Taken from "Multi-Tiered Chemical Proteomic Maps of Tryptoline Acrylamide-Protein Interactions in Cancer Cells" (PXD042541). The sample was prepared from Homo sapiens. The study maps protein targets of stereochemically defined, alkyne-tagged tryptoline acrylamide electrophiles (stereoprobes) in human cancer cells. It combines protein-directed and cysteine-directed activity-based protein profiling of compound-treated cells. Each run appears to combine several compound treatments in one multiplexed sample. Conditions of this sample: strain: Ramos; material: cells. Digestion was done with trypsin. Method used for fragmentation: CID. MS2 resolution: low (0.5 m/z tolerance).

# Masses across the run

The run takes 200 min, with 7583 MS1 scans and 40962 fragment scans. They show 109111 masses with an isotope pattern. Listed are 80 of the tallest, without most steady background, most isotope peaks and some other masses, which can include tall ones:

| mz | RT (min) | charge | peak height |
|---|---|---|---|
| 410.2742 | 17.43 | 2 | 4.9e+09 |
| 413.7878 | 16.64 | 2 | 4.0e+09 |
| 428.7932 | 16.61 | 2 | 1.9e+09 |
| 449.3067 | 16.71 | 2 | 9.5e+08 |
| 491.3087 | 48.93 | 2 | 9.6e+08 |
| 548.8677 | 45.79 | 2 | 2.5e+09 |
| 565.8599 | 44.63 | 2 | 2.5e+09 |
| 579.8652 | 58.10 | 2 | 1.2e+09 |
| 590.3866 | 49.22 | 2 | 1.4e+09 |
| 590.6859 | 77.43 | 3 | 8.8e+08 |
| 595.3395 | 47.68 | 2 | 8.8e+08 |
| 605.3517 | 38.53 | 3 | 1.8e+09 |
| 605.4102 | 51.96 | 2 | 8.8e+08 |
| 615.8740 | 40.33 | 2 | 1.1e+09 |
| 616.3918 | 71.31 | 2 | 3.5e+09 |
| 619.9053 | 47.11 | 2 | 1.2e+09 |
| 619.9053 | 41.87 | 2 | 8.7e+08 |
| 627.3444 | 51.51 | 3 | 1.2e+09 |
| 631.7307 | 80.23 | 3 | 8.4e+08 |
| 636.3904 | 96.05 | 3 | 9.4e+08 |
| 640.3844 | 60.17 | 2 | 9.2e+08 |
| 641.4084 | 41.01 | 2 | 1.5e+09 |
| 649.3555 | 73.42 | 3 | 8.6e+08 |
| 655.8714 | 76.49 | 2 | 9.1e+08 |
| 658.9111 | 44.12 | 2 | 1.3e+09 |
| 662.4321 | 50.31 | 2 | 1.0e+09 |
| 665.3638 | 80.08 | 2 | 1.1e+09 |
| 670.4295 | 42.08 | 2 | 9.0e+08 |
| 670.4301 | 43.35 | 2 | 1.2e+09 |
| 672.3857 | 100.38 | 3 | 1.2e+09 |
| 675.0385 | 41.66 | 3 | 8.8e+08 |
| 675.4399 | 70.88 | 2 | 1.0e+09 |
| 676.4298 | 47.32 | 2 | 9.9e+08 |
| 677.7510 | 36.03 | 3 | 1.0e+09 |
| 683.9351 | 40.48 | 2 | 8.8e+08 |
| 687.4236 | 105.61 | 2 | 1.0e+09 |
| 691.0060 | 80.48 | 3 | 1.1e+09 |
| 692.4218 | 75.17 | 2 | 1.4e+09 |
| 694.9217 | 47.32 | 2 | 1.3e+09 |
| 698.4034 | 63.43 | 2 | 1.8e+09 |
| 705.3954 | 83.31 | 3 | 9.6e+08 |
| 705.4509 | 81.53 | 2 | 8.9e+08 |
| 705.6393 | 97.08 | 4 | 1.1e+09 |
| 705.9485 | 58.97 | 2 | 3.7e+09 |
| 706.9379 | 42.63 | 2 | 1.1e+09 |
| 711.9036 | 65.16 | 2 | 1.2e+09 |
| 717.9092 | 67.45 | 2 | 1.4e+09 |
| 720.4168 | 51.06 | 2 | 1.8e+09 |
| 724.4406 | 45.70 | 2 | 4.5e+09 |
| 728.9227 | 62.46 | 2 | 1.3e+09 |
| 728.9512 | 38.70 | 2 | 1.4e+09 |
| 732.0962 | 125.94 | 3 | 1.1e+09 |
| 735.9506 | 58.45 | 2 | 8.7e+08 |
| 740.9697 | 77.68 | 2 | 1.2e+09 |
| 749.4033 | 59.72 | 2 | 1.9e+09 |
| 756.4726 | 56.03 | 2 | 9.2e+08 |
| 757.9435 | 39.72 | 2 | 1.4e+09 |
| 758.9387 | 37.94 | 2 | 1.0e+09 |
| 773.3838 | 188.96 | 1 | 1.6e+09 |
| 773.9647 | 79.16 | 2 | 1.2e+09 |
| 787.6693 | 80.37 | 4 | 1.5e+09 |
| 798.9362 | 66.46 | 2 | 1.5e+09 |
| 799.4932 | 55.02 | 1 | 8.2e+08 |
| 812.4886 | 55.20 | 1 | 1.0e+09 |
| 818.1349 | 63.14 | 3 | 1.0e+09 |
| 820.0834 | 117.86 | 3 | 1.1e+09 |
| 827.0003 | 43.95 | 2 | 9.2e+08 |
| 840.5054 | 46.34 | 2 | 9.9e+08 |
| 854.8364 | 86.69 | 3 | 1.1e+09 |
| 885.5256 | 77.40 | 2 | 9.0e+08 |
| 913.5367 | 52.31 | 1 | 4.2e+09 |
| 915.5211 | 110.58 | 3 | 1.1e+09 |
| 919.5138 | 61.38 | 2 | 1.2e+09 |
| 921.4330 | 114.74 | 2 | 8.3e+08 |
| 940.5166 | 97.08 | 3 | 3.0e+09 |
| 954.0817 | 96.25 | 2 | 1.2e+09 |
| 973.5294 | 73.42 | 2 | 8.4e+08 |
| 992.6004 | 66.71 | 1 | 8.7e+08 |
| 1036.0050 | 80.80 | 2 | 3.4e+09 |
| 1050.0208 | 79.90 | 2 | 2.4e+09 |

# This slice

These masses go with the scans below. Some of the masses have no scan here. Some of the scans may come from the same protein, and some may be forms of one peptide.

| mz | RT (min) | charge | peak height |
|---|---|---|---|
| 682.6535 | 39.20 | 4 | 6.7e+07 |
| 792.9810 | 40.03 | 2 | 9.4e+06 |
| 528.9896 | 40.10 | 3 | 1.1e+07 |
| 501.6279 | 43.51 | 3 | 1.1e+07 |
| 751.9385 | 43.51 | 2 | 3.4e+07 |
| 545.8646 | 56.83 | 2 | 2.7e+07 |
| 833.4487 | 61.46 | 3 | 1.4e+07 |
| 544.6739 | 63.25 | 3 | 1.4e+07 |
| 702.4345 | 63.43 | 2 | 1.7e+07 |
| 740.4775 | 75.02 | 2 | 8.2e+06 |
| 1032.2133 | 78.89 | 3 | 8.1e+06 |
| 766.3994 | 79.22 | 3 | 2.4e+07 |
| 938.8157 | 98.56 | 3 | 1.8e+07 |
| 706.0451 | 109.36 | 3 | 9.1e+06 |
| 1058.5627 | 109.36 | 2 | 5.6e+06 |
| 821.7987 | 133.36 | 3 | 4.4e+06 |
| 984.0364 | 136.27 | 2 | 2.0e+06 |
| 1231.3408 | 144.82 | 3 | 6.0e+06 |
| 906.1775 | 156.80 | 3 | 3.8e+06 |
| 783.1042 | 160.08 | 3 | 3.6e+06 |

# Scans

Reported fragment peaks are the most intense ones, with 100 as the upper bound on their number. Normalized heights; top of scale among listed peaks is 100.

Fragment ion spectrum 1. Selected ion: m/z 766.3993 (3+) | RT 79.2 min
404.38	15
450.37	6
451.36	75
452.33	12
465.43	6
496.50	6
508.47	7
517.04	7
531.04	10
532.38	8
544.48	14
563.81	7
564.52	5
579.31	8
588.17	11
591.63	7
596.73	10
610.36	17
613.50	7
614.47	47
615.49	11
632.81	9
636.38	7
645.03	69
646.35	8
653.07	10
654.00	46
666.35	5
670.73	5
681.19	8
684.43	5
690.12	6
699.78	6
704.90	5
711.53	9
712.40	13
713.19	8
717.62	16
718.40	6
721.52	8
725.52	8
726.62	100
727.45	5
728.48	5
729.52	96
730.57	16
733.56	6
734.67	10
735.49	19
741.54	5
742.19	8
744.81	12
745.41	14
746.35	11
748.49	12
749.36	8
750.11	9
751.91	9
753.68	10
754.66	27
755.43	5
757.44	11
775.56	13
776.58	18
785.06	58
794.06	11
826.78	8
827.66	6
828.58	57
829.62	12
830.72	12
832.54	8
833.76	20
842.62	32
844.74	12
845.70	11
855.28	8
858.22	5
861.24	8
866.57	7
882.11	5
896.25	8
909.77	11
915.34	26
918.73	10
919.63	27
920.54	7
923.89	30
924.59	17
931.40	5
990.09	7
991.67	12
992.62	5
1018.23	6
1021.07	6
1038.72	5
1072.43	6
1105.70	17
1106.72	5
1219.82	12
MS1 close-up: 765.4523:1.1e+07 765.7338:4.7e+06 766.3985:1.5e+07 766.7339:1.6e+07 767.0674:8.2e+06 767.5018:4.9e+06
Rank 1: (+304.21)-VQNEGSWNSYVDYK(+304.21) - 99%
Assigned peaks:
726.62: b10-H2O^2
729.52: y3
451.36: y1
645.03: b9-H2O^2
785.06: b11^2
828.58: y4
614.47: y2
654.00: b9^2
842.62: b12^2
923.89: b13^2
919.63: b6
735.49: b10^2
610.36: b8^2
1105.70: b7
730.57: y3 iso1
404.38: b1
544.48: b7-H2O^2
775.56: b4
829.62: y4 iso1
991.67: y5
452.33: y1 iso1
1219.82: b8
615.49: y2 iso1
711.53: y3-H2O
532.38: b2
832.54: b5
920.54: b6 iso1
690.12: y8^2
733.56: y9^2
1106.72: b7 iso1
992.62: y5 iso1

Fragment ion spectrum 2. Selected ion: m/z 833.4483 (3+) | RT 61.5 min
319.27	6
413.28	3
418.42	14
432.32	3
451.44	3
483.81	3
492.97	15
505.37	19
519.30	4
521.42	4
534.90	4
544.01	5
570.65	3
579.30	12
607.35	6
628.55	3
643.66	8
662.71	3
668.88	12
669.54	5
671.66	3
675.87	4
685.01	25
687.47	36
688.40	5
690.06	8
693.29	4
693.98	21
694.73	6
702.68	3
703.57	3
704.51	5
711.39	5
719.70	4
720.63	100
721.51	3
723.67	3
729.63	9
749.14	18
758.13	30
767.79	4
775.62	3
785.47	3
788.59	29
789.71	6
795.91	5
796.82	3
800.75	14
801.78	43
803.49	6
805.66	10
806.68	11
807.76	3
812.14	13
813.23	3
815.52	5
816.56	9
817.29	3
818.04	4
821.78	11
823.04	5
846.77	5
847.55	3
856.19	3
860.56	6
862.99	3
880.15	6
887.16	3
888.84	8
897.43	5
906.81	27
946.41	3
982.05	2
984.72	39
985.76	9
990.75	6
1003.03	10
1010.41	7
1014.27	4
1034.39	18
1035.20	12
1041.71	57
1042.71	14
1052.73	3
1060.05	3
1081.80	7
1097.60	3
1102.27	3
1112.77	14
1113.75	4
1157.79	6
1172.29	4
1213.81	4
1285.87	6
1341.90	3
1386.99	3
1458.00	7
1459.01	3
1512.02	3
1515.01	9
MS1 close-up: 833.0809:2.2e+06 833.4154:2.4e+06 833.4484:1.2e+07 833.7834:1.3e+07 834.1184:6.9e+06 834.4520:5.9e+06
Rank 1: (+304.21)-LSPGSGGPEAQTAGPVTPASISGR - 99%
Assigned peaks:
720.63: b13-H2O^2
1041.71: y11
984.72: y10
687.47: y7
758.13: b14^2
788.59: y8
906.81: b17^2
685.01: b12-H2O^2
693.98: b12^2
505.37: b2
1034.39: b20^2
749.14: b14-H2O^2
492.97: y10^2
418.42: b1
1112.77: y12
1042.71: y11 iso1
806.68: b15^2
1515.01: b14
729.63: b13^2
985.76: y10 iso1
1458.00: b13
803.49: b6
1285.87: b11
789.71: y8 iso1
319.27: y3
1157.79: b10
860.56: b7
688.40: y7 iso1
669.54: y7-H2O
1213.81: y13
1113.75: y12 iso1
1459.01: b13 iso1
432.32: y4
1386.99: b12
671.66: y14^2
1341.90: y14

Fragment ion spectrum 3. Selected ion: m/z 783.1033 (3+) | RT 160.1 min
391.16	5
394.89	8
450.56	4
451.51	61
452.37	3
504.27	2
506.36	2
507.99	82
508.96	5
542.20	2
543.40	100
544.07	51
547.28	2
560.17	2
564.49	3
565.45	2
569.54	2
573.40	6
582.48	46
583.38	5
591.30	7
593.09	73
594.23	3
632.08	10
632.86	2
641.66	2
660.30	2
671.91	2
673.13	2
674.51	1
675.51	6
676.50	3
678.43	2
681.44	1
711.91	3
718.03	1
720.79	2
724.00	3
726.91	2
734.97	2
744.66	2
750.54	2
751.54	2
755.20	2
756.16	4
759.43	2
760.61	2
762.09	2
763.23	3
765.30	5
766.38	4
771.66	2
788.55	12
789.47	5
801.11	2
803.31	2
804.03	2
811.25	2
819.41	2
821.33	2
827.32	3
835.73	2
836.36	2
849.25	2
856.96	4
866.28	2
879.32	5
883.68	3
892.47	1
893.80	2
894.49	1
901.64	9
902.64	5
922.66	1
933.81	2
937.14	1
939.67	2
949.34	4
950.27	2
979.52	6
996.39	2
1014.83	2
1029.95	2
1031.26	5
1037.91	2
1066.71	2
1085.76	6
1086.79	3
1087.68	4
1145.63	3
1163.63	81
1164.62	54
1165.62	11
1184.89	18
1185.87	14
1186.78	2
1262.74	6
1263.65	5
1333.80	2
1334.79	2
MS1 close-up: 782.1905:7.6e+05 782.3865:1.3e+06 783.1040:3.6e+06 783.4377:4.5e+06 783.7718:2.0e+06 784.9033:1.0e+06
Rank 1: (+304.21)-EIAGLLLAVPSC(+57.02)DISLTDR - 99%
Assigned peaks:
543.40: b8^2
507.99: b7^2
1163.63: y10
593.09: b9^2
451.51: b6^2
1164.62: y10 iso1
582.48: y10^2
1184.89: b9
1185.87: b9 iso1
788.55: b5
632.08: y11^2
901.64: b6
394.89: b5^2
591.30: y5
1262.74: y11
979.52: y8
675.51: b4
1085.76: b8
902.64: b6 iso1
1263.65: y11 iso1
391.16: y3
789.47: b5 iso1
1086.79: b8 iso1
1145.63: y10-H2O
883.68: b6-H2O
676.50: b4 iso1
724.00: y13^2
1014.83: b7
819.41: y7

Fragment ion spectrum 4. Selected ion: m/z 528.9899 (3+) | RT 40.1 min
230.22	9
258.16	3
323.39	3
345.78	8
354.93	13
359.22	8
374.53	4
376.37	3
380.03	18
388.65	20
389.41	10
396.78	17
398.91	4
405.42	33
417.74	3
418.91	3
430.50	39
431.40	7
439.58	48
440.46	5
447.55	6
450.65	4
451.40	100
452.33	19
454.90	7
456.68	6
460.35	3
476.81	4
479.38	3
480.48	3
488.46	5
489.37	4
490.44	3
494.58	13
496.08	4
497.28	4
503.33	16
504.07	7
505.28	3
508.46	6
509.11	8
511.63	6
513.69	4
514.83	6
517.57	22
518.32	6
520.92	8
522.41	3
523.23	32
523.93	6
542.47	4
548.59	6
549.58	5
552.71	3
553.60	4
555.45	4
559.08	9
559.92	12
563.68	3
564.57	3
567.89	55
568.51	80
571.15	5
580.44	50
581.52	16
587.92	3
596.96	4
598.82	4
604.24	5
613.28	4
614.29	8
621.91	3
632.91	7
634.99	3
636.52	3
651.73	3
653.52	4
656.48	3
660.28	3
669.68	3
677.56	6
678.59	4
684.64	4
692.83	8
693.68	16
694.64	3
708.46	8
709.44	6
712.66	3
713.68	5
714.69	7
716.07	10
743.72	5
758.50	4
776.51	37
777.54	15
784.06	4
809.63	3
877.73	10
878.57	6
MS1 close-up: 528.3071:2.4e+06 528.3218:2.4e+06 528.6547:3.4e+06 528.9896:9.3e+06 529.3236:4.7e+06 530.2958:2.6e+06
Rank 1: (+304.21)-ALSTVTQEK(+304.21) - 99%
Assigned peaks:
451.40: y1
567.89: b8^2
580.44: y2
439.58: b6^2
430.50: b6-H2O^2
776.51: b5
405.42: y4^2
523.23: parent-H2O^3
388.65: b5^2
452.33: y1 iso1
380.03: b5-H2O^2
503.33: b7^2
581.52: y2 iso1
777.54: b5 iso1
494.58: b7-H2O^2
354.93: y3^2
877.73: b6
559.08: b8-H2O^2
708.46: y3
878.57: b6 iso1
677.56: b4
809.63: y4
376.37: b1

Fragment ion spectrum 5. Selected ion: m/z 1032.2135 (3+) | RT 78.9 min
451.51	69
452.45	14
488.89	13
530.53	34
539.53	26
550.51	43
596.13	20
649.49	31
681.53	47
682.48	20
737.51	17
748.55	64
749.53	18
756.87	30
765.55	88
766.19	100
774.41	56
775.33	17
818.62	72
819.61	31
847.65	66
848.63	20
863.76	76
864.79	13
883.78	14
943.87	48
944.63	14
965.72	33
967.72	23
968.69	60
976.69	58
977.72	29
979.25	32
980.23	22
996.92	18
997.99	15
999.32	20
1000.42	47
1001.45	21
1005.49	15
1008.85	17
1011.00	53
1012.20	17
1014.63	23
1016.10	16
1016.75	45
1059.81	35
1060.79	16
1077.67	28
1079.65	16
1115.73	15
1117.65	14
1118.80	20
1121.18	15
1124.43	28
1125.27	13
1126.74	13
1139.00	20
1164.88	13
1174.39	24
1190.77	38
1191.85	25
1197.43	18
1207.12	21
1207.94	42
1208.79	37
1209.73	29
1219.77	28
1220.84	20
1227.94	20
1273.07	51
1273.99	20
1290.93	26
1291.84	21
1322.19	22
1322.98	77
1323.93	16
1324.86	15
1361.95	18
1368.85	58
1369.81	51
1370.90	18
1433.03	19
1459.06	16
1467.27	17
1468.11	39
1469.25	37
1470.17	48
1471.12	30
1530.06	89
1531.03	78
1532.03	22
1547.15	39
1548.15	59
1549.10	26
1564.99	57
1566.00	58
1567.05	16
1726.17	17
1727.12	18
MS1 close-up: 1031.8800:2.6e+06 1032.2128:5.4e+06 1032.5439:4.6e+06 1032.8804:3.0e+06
Rank 1: (+304.21)-SQEVVETMC(+57.02)PVPAAATSNVHMVK(+304.21) at M+1 - 99%
Assigned peaks:
1530.06: y12
765.55: y12^2
1531.03: y12 iso1
863.76: y14^2
818.62: y4
451.51: y1
847.65: b5
748.55: b4
1566.00: b11 iso1
976.69: b6
1368.85: b9
1564.99: b11
1273.07: b21^2
1369.81: b9 iso1
943.87: y15^2
681.53: y3
550.51: y2
1190.77: b8-H2O
1059.81: y17^2
649.49: b3
819.61: y4 iso1
977.72: b6 iso1
1219.77: y8
1124.43: y18^2
1077.67: b7
1290.93: y9
1191.85: b8-H2O iso1
1322.19: b22^2
1207.12: b20^2
1291.84: y9 iso1
1220.84: y8 iso1
1139.00: b19^2
1118.80: y7
848.63: b5 iso1
682.48: y3 iso1
1433.03: y11
749.53: b4 iso1
1361.95: y10
1727.12: y14 iso1
1726.17: y14
452.45: y1 iso1
1164.88: y19-H2O^2

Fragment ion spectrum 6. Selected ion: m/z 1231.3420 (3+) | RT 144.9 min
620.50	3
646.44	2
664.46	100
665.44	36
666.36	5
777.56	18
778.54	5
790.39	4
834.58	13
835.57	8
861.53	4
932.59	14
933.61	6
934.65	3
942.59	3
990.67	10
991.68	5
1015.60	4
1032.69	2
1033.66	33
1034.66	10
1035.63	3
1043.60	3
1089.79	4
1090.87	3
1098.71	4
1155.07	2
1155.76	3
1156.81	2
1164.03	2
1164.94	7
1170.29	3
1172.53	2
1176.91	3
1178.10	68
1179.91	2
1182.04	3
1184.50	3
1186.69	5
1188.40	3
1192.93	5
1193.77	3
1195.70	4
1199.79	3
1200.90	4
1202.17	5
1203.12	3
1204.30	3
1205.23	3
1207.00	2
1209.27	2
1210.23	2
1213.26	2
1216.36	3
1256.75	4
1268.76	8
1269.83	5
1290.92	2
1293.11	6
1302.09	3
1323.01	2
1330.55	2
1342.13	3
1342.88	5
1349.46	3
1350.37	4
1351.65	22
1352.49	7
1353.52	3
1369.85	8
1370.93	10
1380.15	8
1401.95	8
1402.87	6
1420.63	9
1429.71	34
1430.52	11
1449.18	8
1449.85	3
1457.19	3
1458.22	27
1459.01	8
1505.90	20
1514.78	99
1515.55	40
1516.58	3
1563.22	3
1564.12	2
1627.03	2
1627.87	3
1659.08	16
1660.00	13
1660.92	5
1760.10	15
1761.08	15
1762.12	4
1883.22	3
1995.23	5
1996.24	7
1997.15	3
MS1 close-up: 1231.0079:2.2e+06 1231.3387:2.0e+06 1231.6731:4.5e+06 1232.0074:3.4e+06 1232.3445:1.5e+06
Rank 1: (+304.21)-LEDQAATPTGLGSLTPSAAGSTASLVGVGLPPPTPR at M+1 - 90%
Assigned peaks:
664.46: y6
1514.78: b30^2
665.44: y6 iso1
1429.71: b28^2
1033.66: b7
1458.22: b29^2
1351.65: b26^2
777.56: y7
1659.08: b14
1761.08: b15 iso1
1760.10: b15
932.59: b6
834.58: y8
1370.93: b27-H2O^2
990.67: y10
1034.66: b7 iso1
1420.63: b28-H2O^2
1380.15: b27^2 or y30^2
1449.18: b29-H2O^2
835.57: y8 iso1
1401.95: b11
1402.87: b11 iso1
991.68: y10 iso1
778.54: y7 iso1
1089.79: y11
861.53: b5
1015.60: b7-H2O
1090.87: y11 iso1
1043.60: b19^2
646.44: y6-H2O

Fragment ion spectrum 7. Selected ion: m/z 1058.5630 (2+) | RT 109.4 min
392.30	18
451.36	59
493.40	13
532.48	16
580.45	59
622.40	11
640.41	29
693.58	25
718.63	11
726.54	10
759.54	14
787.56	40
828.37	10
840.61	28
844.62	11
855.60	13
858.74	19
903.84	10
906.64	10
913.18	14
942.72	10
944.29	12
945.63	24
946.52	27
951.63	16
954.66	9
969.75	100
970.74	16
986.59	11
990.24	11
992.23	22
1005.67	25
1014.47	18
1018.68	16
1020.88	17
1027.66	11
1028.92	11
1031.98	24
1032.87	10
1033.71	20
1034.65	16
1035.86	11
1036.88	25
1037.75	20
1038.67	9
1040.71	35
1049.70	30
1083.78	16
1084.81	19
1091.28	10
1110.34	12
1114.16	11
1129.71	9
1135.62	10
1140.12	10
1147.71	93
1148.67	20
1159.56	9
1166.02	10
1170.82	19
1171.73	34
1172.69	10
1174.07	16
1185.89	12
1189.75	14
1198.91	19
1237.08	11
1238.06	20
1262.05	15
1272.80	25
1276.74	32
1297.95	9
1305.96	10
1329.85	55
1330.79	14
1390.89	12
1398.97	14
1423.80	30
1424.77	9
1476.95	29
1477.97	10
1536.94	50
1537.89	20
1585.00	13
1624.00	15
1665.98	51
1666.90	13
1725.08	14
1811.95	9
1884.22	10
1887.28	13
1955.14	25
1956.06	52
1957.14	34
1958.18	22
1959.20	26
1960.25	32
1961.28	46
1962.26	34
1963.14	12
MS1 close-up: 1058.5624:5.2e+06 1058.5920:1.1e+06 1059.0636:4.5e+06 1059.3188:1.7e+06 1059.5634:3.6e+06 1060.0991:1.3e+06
Rank 1: (+304.21)-STFFGTSDEFIEK(+304.21) - 99%
Assigned peaks:
969.75: y5
1147.71: b8
451.36: y1
580.45: y2
1329.85: y9
1665.98: b12
1536.94: b11
787.56: b4
1171.73: y7
1276.74: b9
1423.80: b10
1049.70: parent-H2O^2
1476.95: y10
640.41: b3
840.61: y4
693.58: y3
1272.80: y8
945.63: b6
1148.67: b8 iso1
1537.89: b11 iso1
1084.81: y6
392.30: b1
951.63: y5-H2O
970.74: y5 iso1
1624.00: y11
1330.79: y9 iso1
1725.08: y12
759.54: a4
1666.90: b12 iso1
493.40: b2
622.40: b3-H2O
844.62: b5
1477.97: y10 iso1
1172.69: y7 iso1
1424.77: b10 iso1
1129.71: b8-H2O

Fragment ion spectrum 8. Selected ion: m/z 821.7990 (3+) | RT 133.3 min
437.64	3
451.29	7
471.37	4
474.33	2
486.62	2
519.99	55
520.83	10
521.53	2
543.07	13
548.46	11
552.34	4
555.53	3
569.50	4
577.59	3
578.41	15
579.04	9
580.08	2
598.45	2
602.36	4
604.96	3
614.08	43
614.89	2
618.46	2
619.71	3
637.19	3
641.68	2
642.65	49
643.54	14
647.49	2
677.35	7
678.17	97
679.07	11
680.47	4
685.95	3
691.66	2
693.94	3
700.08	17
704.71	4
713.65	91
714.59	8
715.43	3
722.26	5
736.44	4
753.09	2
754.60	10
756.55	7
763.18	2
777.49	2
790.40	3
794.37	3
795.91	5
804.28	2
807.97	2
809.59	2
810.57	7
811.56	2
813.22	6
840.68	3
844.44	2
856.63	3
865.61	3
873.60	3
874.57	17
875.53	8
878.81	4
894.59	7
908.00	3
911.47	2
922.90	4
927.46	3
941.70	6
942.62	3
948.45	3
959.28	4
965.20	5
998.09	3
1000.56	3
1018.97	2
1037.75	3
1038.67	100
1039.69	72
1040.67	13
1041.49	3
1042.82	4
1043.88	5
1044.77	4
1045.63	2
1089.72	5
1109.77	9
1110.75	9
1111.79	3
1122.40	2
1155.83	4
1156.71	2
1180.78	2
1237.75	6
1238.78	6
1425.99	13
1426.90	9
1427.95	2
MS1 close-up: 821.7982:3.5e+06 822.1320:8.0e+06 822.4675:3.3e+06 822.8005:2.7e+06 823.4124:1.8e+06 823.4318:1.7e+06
Rank 1: (+304.21)-ALEQQPLAAGAAPPELQWLR - 99%
Assigned peaks:
1038.67: y8
678.17: b11^2
713.65: b12^2
1039.69: y8 iso1
519.99: y8^2
642.65: b10^2
614.08: b9^2
874.57: b5
578.41: b8^2
543.07: b7^2
1425.99: b12
1109.77: y9
1426.90: b12 iso1
875.53: b5 iso1
1237.75: y11
941.70: y7
1238.78: y11 iso1
1155.83: b8
602.36: y4
942.62: y7 iso1
1156.71: b8 iso1
474.33: y3
1180.78: y10
618.46: b3

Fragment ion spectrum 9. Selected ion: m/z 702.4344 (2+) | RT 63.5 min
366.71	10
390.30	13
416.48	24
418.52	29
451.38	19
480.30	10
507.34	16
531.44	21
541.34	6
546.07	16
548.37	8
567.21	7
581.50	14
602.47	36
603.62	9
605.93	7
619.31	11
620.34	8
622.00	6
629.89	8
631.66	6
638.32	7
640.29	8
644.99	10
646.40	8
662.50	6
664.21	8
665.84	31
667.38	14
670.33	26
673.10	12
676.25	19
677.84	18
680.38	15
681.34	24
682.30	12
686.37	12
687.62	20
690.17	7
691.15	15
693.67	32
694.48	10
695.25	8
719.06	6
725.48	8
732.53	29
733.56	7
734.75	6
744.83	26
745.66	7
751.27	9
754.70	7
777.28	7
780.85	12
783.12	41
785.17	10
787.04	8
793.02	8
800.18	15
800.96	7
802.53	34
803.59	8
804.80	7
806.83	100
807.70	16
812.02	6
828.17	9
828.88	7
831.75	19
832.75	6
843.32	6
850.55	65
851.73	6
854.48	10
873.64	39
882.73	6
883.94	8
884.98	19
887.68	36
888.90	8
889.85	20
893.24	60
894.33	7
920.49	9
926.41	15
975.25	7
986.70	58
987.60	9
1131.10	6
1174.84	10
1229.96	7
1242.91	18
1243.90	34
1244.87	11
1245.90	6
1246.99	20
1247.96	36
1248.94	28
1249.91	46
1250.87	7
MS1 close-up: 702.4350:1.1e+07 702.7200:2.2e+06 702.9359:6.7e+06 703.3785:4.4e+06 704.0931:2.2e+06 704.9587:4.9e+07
Rank 1: (+304.21)-LLAAEQTVVR - 90%
Assigned peaks:
986.70: y9
873.64: y8
602.47: y5 or b3
802.53: y7
693.67: parent-H2O^2
418.52: b1
531.44: b2
390.30: a1
987.60: y9 iso1
803.59: y7 iso1
1229.96: b9

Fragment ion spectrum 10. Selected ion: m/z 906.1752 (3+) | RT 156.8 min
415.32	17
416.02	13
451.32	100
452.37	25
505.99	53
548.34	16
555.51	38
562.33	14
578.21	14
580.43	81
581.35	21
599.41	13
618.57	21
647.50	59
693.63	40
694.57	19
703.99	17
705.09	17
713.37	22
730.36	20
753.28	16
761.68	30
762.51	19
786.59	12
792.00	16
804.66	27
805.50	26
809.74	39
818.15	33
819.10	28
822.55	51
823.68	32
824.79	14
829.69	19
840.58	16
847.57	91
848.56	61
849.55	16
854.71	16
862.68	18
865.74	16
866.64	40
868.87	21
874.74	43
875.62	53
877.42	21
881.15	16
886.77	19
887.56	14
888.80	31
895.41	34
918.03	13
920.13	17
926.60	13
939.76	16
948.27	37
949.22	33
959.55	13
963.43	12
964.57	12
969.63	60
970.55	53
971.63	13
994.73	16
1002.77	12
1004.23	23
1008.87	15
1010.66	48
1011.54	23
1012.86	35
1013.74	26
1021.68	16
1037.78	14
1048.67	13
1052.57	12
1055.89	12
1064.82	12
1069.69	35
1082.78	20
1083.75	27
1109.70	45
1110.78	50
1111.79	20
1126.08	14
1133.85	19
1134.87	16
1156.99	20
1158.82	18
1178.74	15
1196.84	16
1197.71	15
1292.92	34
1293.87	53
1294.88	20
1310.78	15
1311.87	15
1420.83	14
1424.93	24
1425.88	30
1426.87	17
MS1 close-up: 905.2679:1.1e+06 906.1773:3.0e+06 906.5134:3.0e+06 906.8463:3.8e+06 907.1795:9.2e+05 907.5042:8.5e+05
Rank 1: (+304.21)-GDAVTVYVSGGNPILFELEK(+304.21) - 99%
Assigned peaks:
451.32: y1
847.57: b6
580.43: y2
848.56: b6 iso1
969.63: y5
647.50: b4
822.55: y4
1010.66: b7
1109.70: b8
874.74: b15^2
693.63: y3
948.27: b16^2
1012.86: b17^2
1292.92: y8
818.15: b14^2
823.68: y4 iso1
761.68: b13^2
804.66: y12^2
452.37: y1 iso1
1011.54: b7 iso1
581.35: y2 iso1
618.57: b10-H2O^2
1082.78: y6
694.57: y3 iso1
1133.85: b19^2
703.99: y9^2 or b12-H2O^2
548.34: b3
865.74: b15-H2O^2
1310.78: b11

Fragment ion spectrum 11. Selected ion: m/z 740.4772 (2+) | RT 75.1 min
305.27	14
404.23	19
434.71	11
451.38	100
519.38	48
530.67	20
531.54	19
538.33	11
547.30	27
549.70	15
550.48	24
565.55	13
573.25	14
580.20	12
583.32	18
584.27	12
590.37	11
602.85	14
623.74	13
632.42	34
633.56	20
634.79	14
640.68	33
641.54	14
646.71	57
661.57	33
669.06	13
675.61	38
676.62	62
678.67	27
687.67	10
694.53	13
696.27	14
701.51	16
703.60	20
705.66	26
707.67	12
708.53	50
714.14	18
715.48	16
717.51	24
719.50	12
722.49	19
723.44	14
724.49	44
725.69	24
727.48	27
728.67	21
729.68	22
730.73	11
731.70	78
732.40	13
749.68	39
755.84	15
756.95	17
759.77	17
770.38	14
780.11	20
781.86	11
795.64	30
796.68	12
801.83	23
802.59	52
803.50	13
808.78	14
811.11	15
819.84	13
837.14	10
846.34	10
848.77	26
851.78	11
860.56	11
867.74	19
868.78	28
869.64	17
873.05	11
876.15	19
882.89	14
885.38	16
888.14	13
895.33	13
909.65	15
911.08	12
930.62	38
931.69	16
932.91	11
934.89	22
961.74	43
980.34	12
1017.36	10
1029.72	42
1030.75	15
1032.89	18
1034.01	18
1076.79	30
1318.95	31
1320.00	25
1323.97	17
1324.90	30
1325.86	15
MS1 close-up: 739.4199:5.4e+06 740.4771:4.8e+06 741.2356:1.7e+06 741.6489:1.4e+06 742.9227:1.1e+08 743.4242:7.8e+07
Rank 1: (+304.21)-VDLVAQVK(+304.21) - 99%
Assigned peaks:
451.38: y1
731.70: parent-H2O^2
802.59: b5
519.38: b2
961.74: y6
1029.72: b7
749.68: y4
930.62: b6
632.42: b3
1076.79: y7
678.67: y3
848.77: y5
550.48: y2
404.23: b1
931.69: b6 iso1
1030.75: b7 iso1
803.50: b5 iso1

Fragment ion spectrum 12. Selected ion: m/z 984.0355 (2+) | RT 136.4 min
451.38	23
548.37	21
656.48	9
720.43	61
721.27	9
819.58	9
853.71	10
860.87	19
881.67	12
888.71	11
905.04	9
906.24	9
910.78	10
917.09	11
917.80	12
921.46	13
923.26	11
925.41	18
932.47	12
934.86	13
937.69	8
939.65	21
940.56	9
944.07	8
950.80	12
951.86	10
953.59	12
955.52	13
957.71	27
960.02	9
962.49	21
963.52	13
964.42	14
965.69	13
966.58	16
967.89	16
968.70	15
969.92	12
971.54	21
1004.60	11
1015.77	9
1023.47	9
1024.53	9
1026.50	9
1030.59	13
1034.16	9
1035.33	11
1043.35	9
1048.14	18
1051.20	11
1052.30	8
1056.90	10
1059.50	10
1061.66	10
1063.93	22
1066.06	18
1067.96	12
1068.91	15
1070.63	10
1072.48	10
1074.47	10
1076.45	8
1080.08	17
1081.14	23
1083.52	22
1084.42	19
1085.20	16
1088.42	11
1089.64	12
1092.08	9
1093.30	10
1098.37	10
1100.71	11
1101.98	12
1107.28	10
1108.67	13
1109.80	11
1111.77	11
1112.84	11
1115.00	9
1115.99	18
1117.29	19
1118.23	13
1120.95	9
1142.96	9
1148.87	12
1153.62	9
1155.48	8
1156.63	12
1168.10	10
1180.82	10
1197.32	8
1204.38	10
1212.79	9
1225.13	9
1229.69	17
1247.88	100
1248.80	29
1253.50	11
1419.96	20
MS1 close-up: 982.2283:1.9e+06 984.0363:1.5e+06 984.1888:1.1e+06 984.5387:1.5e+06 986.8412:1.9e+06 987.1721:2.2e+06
Rank 1: (+304.21)-QDGDPAFLYLLSAPR - 90%
Assigned peaks:
1247.88: y11
720.43: b4
1248.80: y11 iso1
548.37: b2
1419.96: y13
1148.87: b8
888.71: b6
656.48: y6
819.58: y7
721.27: b4 iso1

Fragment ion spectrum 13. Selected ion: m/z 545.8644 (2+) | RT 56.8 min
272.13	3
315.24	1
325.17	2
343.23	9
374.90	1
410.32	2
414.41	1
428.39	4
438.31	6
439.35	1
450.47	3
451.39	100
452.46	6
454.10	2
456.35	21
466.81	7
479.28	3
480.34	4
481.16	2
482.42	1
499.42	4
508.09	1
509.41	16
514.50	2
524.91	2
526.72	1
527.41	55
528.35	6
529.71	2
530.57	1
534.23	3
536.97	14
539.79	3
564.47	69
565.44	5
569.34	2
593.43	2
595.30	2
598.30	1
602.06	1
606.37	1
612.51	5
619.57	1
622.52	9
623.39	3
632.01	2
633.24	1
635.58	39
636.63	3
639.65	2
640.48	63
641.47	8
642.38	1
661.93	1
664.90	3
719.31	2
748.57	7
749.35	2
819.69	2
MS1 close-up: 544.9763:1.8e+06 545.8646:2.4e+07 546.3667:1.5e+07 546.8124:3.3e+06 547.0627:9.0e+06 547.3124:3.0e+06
Rank 1: SALALAIK(+304.21) - 99%
Assigned peaks:
451.39: y1
564.47: y2
640.48: b7
527.41: b6
635.58: y3
456.35: b5
509.41: b6-H2O
536.97: parent-H2O^2
622.52: b7-H2O
343.23: b4
641.47: b7 iso1
748.57: y4
528.35: b6 iso1
438.31: b5-H2O
452.46: y1 iso1
612.51: a7
565.44: y2 iso1
428.39: a5
499.42: a6
623.39: b7-H2O iso1
636.63: y3 iso1
272.13: b3
439.35: b5-H2O iso1

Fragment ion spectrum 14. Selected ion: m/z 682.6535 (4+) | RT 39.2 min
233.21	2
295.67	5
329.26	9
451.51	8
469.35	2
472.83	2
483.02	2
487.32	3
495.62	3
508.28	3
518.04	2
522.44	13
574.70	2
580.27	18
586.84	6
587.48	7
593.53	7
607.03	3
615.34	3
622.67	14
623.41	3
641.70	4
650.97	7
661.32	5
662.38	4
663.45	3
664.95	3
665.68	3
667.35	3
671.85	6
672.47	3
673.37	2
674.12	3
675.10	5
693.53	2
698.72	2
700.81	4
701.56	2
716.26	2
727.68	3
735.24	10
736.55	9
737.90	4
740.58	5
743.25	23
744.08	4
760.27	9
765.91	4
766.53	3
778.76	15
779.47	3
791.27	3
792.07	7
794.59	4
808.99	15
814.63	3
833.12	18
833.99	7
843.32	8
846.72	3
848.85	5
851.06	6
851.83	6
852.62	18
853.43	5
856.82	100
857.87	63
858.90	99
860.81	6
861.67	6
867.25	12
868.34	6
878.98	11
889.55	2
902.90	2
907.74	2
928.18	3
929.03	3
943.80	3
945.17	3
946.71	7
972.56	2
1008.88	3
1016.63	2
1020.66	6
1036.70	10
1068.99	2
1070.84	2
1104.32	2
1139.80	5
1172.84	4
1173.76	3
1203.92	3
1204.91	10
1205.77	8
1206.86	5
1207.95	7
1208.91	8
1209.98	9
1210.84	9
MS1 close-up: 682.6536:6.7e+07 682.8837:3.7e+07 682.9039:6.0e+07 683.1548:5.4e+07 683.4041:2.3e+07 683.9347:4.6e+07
Rank 1: (+304.21)-ERVPSVAEAPQLRPAGTAAAK(+304.21) - 99%
Assigned peaks:
743.25: y12^2
580.27: b13^3 or y15-H2O^3
778.76: y13^2
622.67: b9^2
522.44: y2
878.98: y15^2
735.24: b11^2
593.53: y3

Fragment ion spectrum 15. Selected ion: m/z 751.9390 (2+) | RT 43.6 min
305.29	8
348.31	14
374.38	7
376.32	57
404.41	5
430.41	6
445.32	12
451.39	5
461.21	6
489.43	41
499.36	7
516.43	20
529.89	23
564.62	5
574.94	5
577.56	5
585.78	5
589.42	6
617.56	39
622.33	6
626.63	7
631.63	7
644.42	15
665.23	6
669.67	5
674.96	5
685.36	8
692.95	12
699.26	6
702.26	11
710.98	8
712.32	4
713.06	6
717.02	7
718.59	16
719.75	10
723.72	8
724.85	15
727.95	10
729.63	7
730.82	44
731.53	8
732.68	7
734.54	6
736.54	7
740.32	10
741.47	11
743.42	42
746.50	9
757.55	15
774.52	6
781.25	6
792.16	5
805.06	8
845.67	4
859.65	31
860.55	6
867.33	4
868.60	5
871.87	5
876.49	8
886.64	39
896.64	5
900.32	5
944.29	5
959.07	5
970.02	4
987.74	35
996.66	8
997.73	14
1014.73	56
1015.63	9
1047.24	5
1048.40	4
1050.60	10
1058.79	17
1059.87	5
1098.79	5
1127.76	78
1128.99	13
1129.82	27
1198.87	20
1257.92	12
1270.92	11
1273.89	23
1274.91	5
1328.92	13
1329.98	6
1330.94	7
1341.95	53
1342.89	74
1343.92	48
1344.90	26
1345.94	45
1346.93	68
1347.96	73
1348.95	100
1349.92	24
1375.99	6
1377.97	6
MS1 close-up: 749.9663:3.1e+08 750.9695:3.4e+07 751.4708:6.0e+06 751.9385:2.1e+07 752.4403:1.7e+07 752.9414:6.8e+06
Rank 1: (+304.21)-ALQELQAAQAR - 99%
Assigned peaks:
1127.76: y10
376.32: b1
1014.73: y9
743.42: parent-H2O^2
489.43: b2
617.56: b3
886.64: y8
987.74: b6
859.65: b5
1129.82: b8
516.43: y5
1058.79: b7
718.59: a4
757.55: y7
644.42: y6
997.73: y9-NH3
348.31: a1
1328.92: b10
445.32: y4
1257.92: b9
746.50: b4
1015.63: y9 iso1
996.66: y9-H2O
729.63: b4-NH3
374.38: y3
860.55: b5 iso1
1329.98: b10 iso1
1059.87: b7 iso1
868.60: y8-H2O

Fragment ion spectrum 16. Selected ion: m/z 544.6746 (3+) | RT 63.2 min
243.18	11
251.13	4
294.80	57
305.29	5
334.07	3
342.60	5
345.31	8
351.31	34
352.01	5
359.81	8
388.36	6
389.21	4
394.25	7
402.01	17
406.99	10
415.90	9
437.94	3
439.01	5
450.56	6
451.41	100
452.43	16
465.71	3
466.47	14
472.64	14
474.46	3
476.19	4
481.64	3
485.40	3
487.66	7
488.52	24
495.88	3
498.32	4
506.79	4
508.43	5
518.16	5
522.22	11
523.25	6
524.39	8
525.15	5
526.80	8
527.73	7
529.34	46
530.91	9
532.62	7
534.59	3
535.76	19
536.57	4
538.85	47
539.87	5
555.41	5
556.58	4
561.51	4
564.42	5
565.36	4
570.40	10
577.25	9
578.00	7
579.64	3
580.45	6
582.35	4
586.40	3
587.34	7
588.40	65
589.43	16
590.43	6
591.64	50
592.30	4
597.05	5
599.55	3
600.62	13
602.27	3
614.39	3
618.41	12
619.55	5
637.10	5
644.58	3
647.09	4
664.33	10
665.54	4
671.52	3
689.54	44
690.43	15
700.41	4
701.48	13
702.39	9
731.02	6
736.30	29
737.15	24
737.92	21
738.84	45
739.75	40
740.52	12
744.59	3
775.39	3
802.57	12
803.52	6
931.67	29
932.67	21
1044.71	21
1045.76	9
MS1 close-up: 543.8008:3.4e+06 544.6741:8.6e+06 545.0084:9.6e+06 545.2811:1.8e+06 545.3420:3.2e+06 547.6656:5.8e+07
Rank 1: (+304.21)-AELALELHK(+304.21) - 99%
Assigned peaks:
451.41: y1
588.40: y2
294.80: y2^2
591.64: b8^2
538.85: parent-H2O^3
689.54: b4
351.31: y3^2
931.67: b6
1044.71: b7
932.67: b6 iso1
402.01: b5^2
589.43: y2 iso1
452.43: y1 iso1
690.43: b4 iso1
472.64: y5^2
466.47: b6^2
701.48: y3
618.41: b3
802.57: b5
406.99: y4-H2O^2
570.40: y2-H2O
415.90: y4^2
1045.76: b7 iso1
803.52: b5 iso1
619.55: b3 iso1

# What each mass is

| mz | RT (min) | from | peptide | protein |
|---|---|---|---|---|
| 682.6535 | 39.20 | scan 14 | (+304.21)-ERVPSVAEAPQLRPAGTAAAK(+304.21) | KANK2 |
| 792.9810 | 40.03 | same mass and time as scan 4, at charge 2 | (+304.21)-ALSTVTQEK(+304.21) | PCNT |
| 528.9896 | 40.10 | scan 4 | (+304.21)-ALSTVTQEK(+304.21) | PCNT |
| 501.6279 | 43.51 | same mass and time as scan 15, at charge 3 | (+304.21)-ALQELQAAQAR | KANK2 |
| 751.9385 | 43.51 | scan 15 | (+304.21)-ALQELQAAQAR | KANK2 |
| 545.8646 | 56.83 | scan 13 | SALALAIK(+304.21) | PSMA4 |
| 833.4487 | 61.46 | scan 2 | (+304.21)-LSPGSGGPEAQTAGPVTPASISGR | PCNT |
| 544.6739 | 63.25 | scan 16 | (+304.21)-AELALELHK(+304.21) | PCNT |
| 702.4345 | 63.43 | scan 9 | (+304.21)-LLAAEQTVVR | PCNT |
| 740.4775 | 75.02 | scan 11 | (+304.21)-VDLVAQVK(+304.21) | PCNT |
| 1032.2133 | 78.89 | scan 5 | (+304.21)-SQEVVETMC(+57.02)PVPAAATSNVHMVK(+304.21) at M+1 | KANK2 |
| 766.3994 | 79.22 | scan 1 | (+304.21)-VQNEGSWNSYVDYK(+304.21) | SNX11 |
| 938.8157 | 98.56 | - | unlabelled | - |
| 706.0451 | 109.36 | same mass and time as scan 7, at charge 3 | (+304.21)-STFFGTSDEFIEK(+304.21) | SNX11 |
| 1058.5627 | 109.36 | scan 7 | (+304.21)-STFFGTSDEFIEK(+304.21) | SNX11 |
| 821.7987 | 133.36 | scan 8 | (+304.21)-ALEQQPLAAGAAPPELQWLR | PCNT |
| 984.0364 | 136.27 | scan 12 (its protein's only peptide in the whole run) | (+304.21)-QDGDPAFLYLLSAPR | SHARPIN (rests on one peptide) |
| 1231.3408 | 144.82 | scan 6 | (+304.21)-LEDQAATPTGLGSLTPSAAGSTASLVGVGLPPPTPR at M+1 | KANK2 |
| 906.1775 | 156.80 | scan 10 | (+304.21)-GDAVTVYVSGGNPILFELEK(+304.21) | EIF2D |
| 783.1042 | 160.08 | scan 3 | (+304.21)-EIAGLLLAVPSC(+57.02)DISLTDR | KANK2 |

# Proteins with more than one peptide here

- Scans 1 and 7: 2 peptides of Sorting nexin-11 (SNX11, Q9Y5W9). These scans cover residues 26-39 and 86-98 of its 270 residues.
- Scans 2, 4, 8, 9, 11 and 16: 6 peptides of Pericentrin (PCNT, O95613). These scans cover residues 1324-1332, 1904-1923, 2064-2071, 2351-2374, 2598-2607 and 3058-3066 of its 3336 residues.
- Scans 3, 5, 6, 14 and 15: 5 peptides of KN motif and ankyrin repeat domain-containing protein 2 (KANK2, Q63ZY3). These scans cover residues 135-170, 299-309, 381-403, 536-556 and 786-804 of its 851 residues.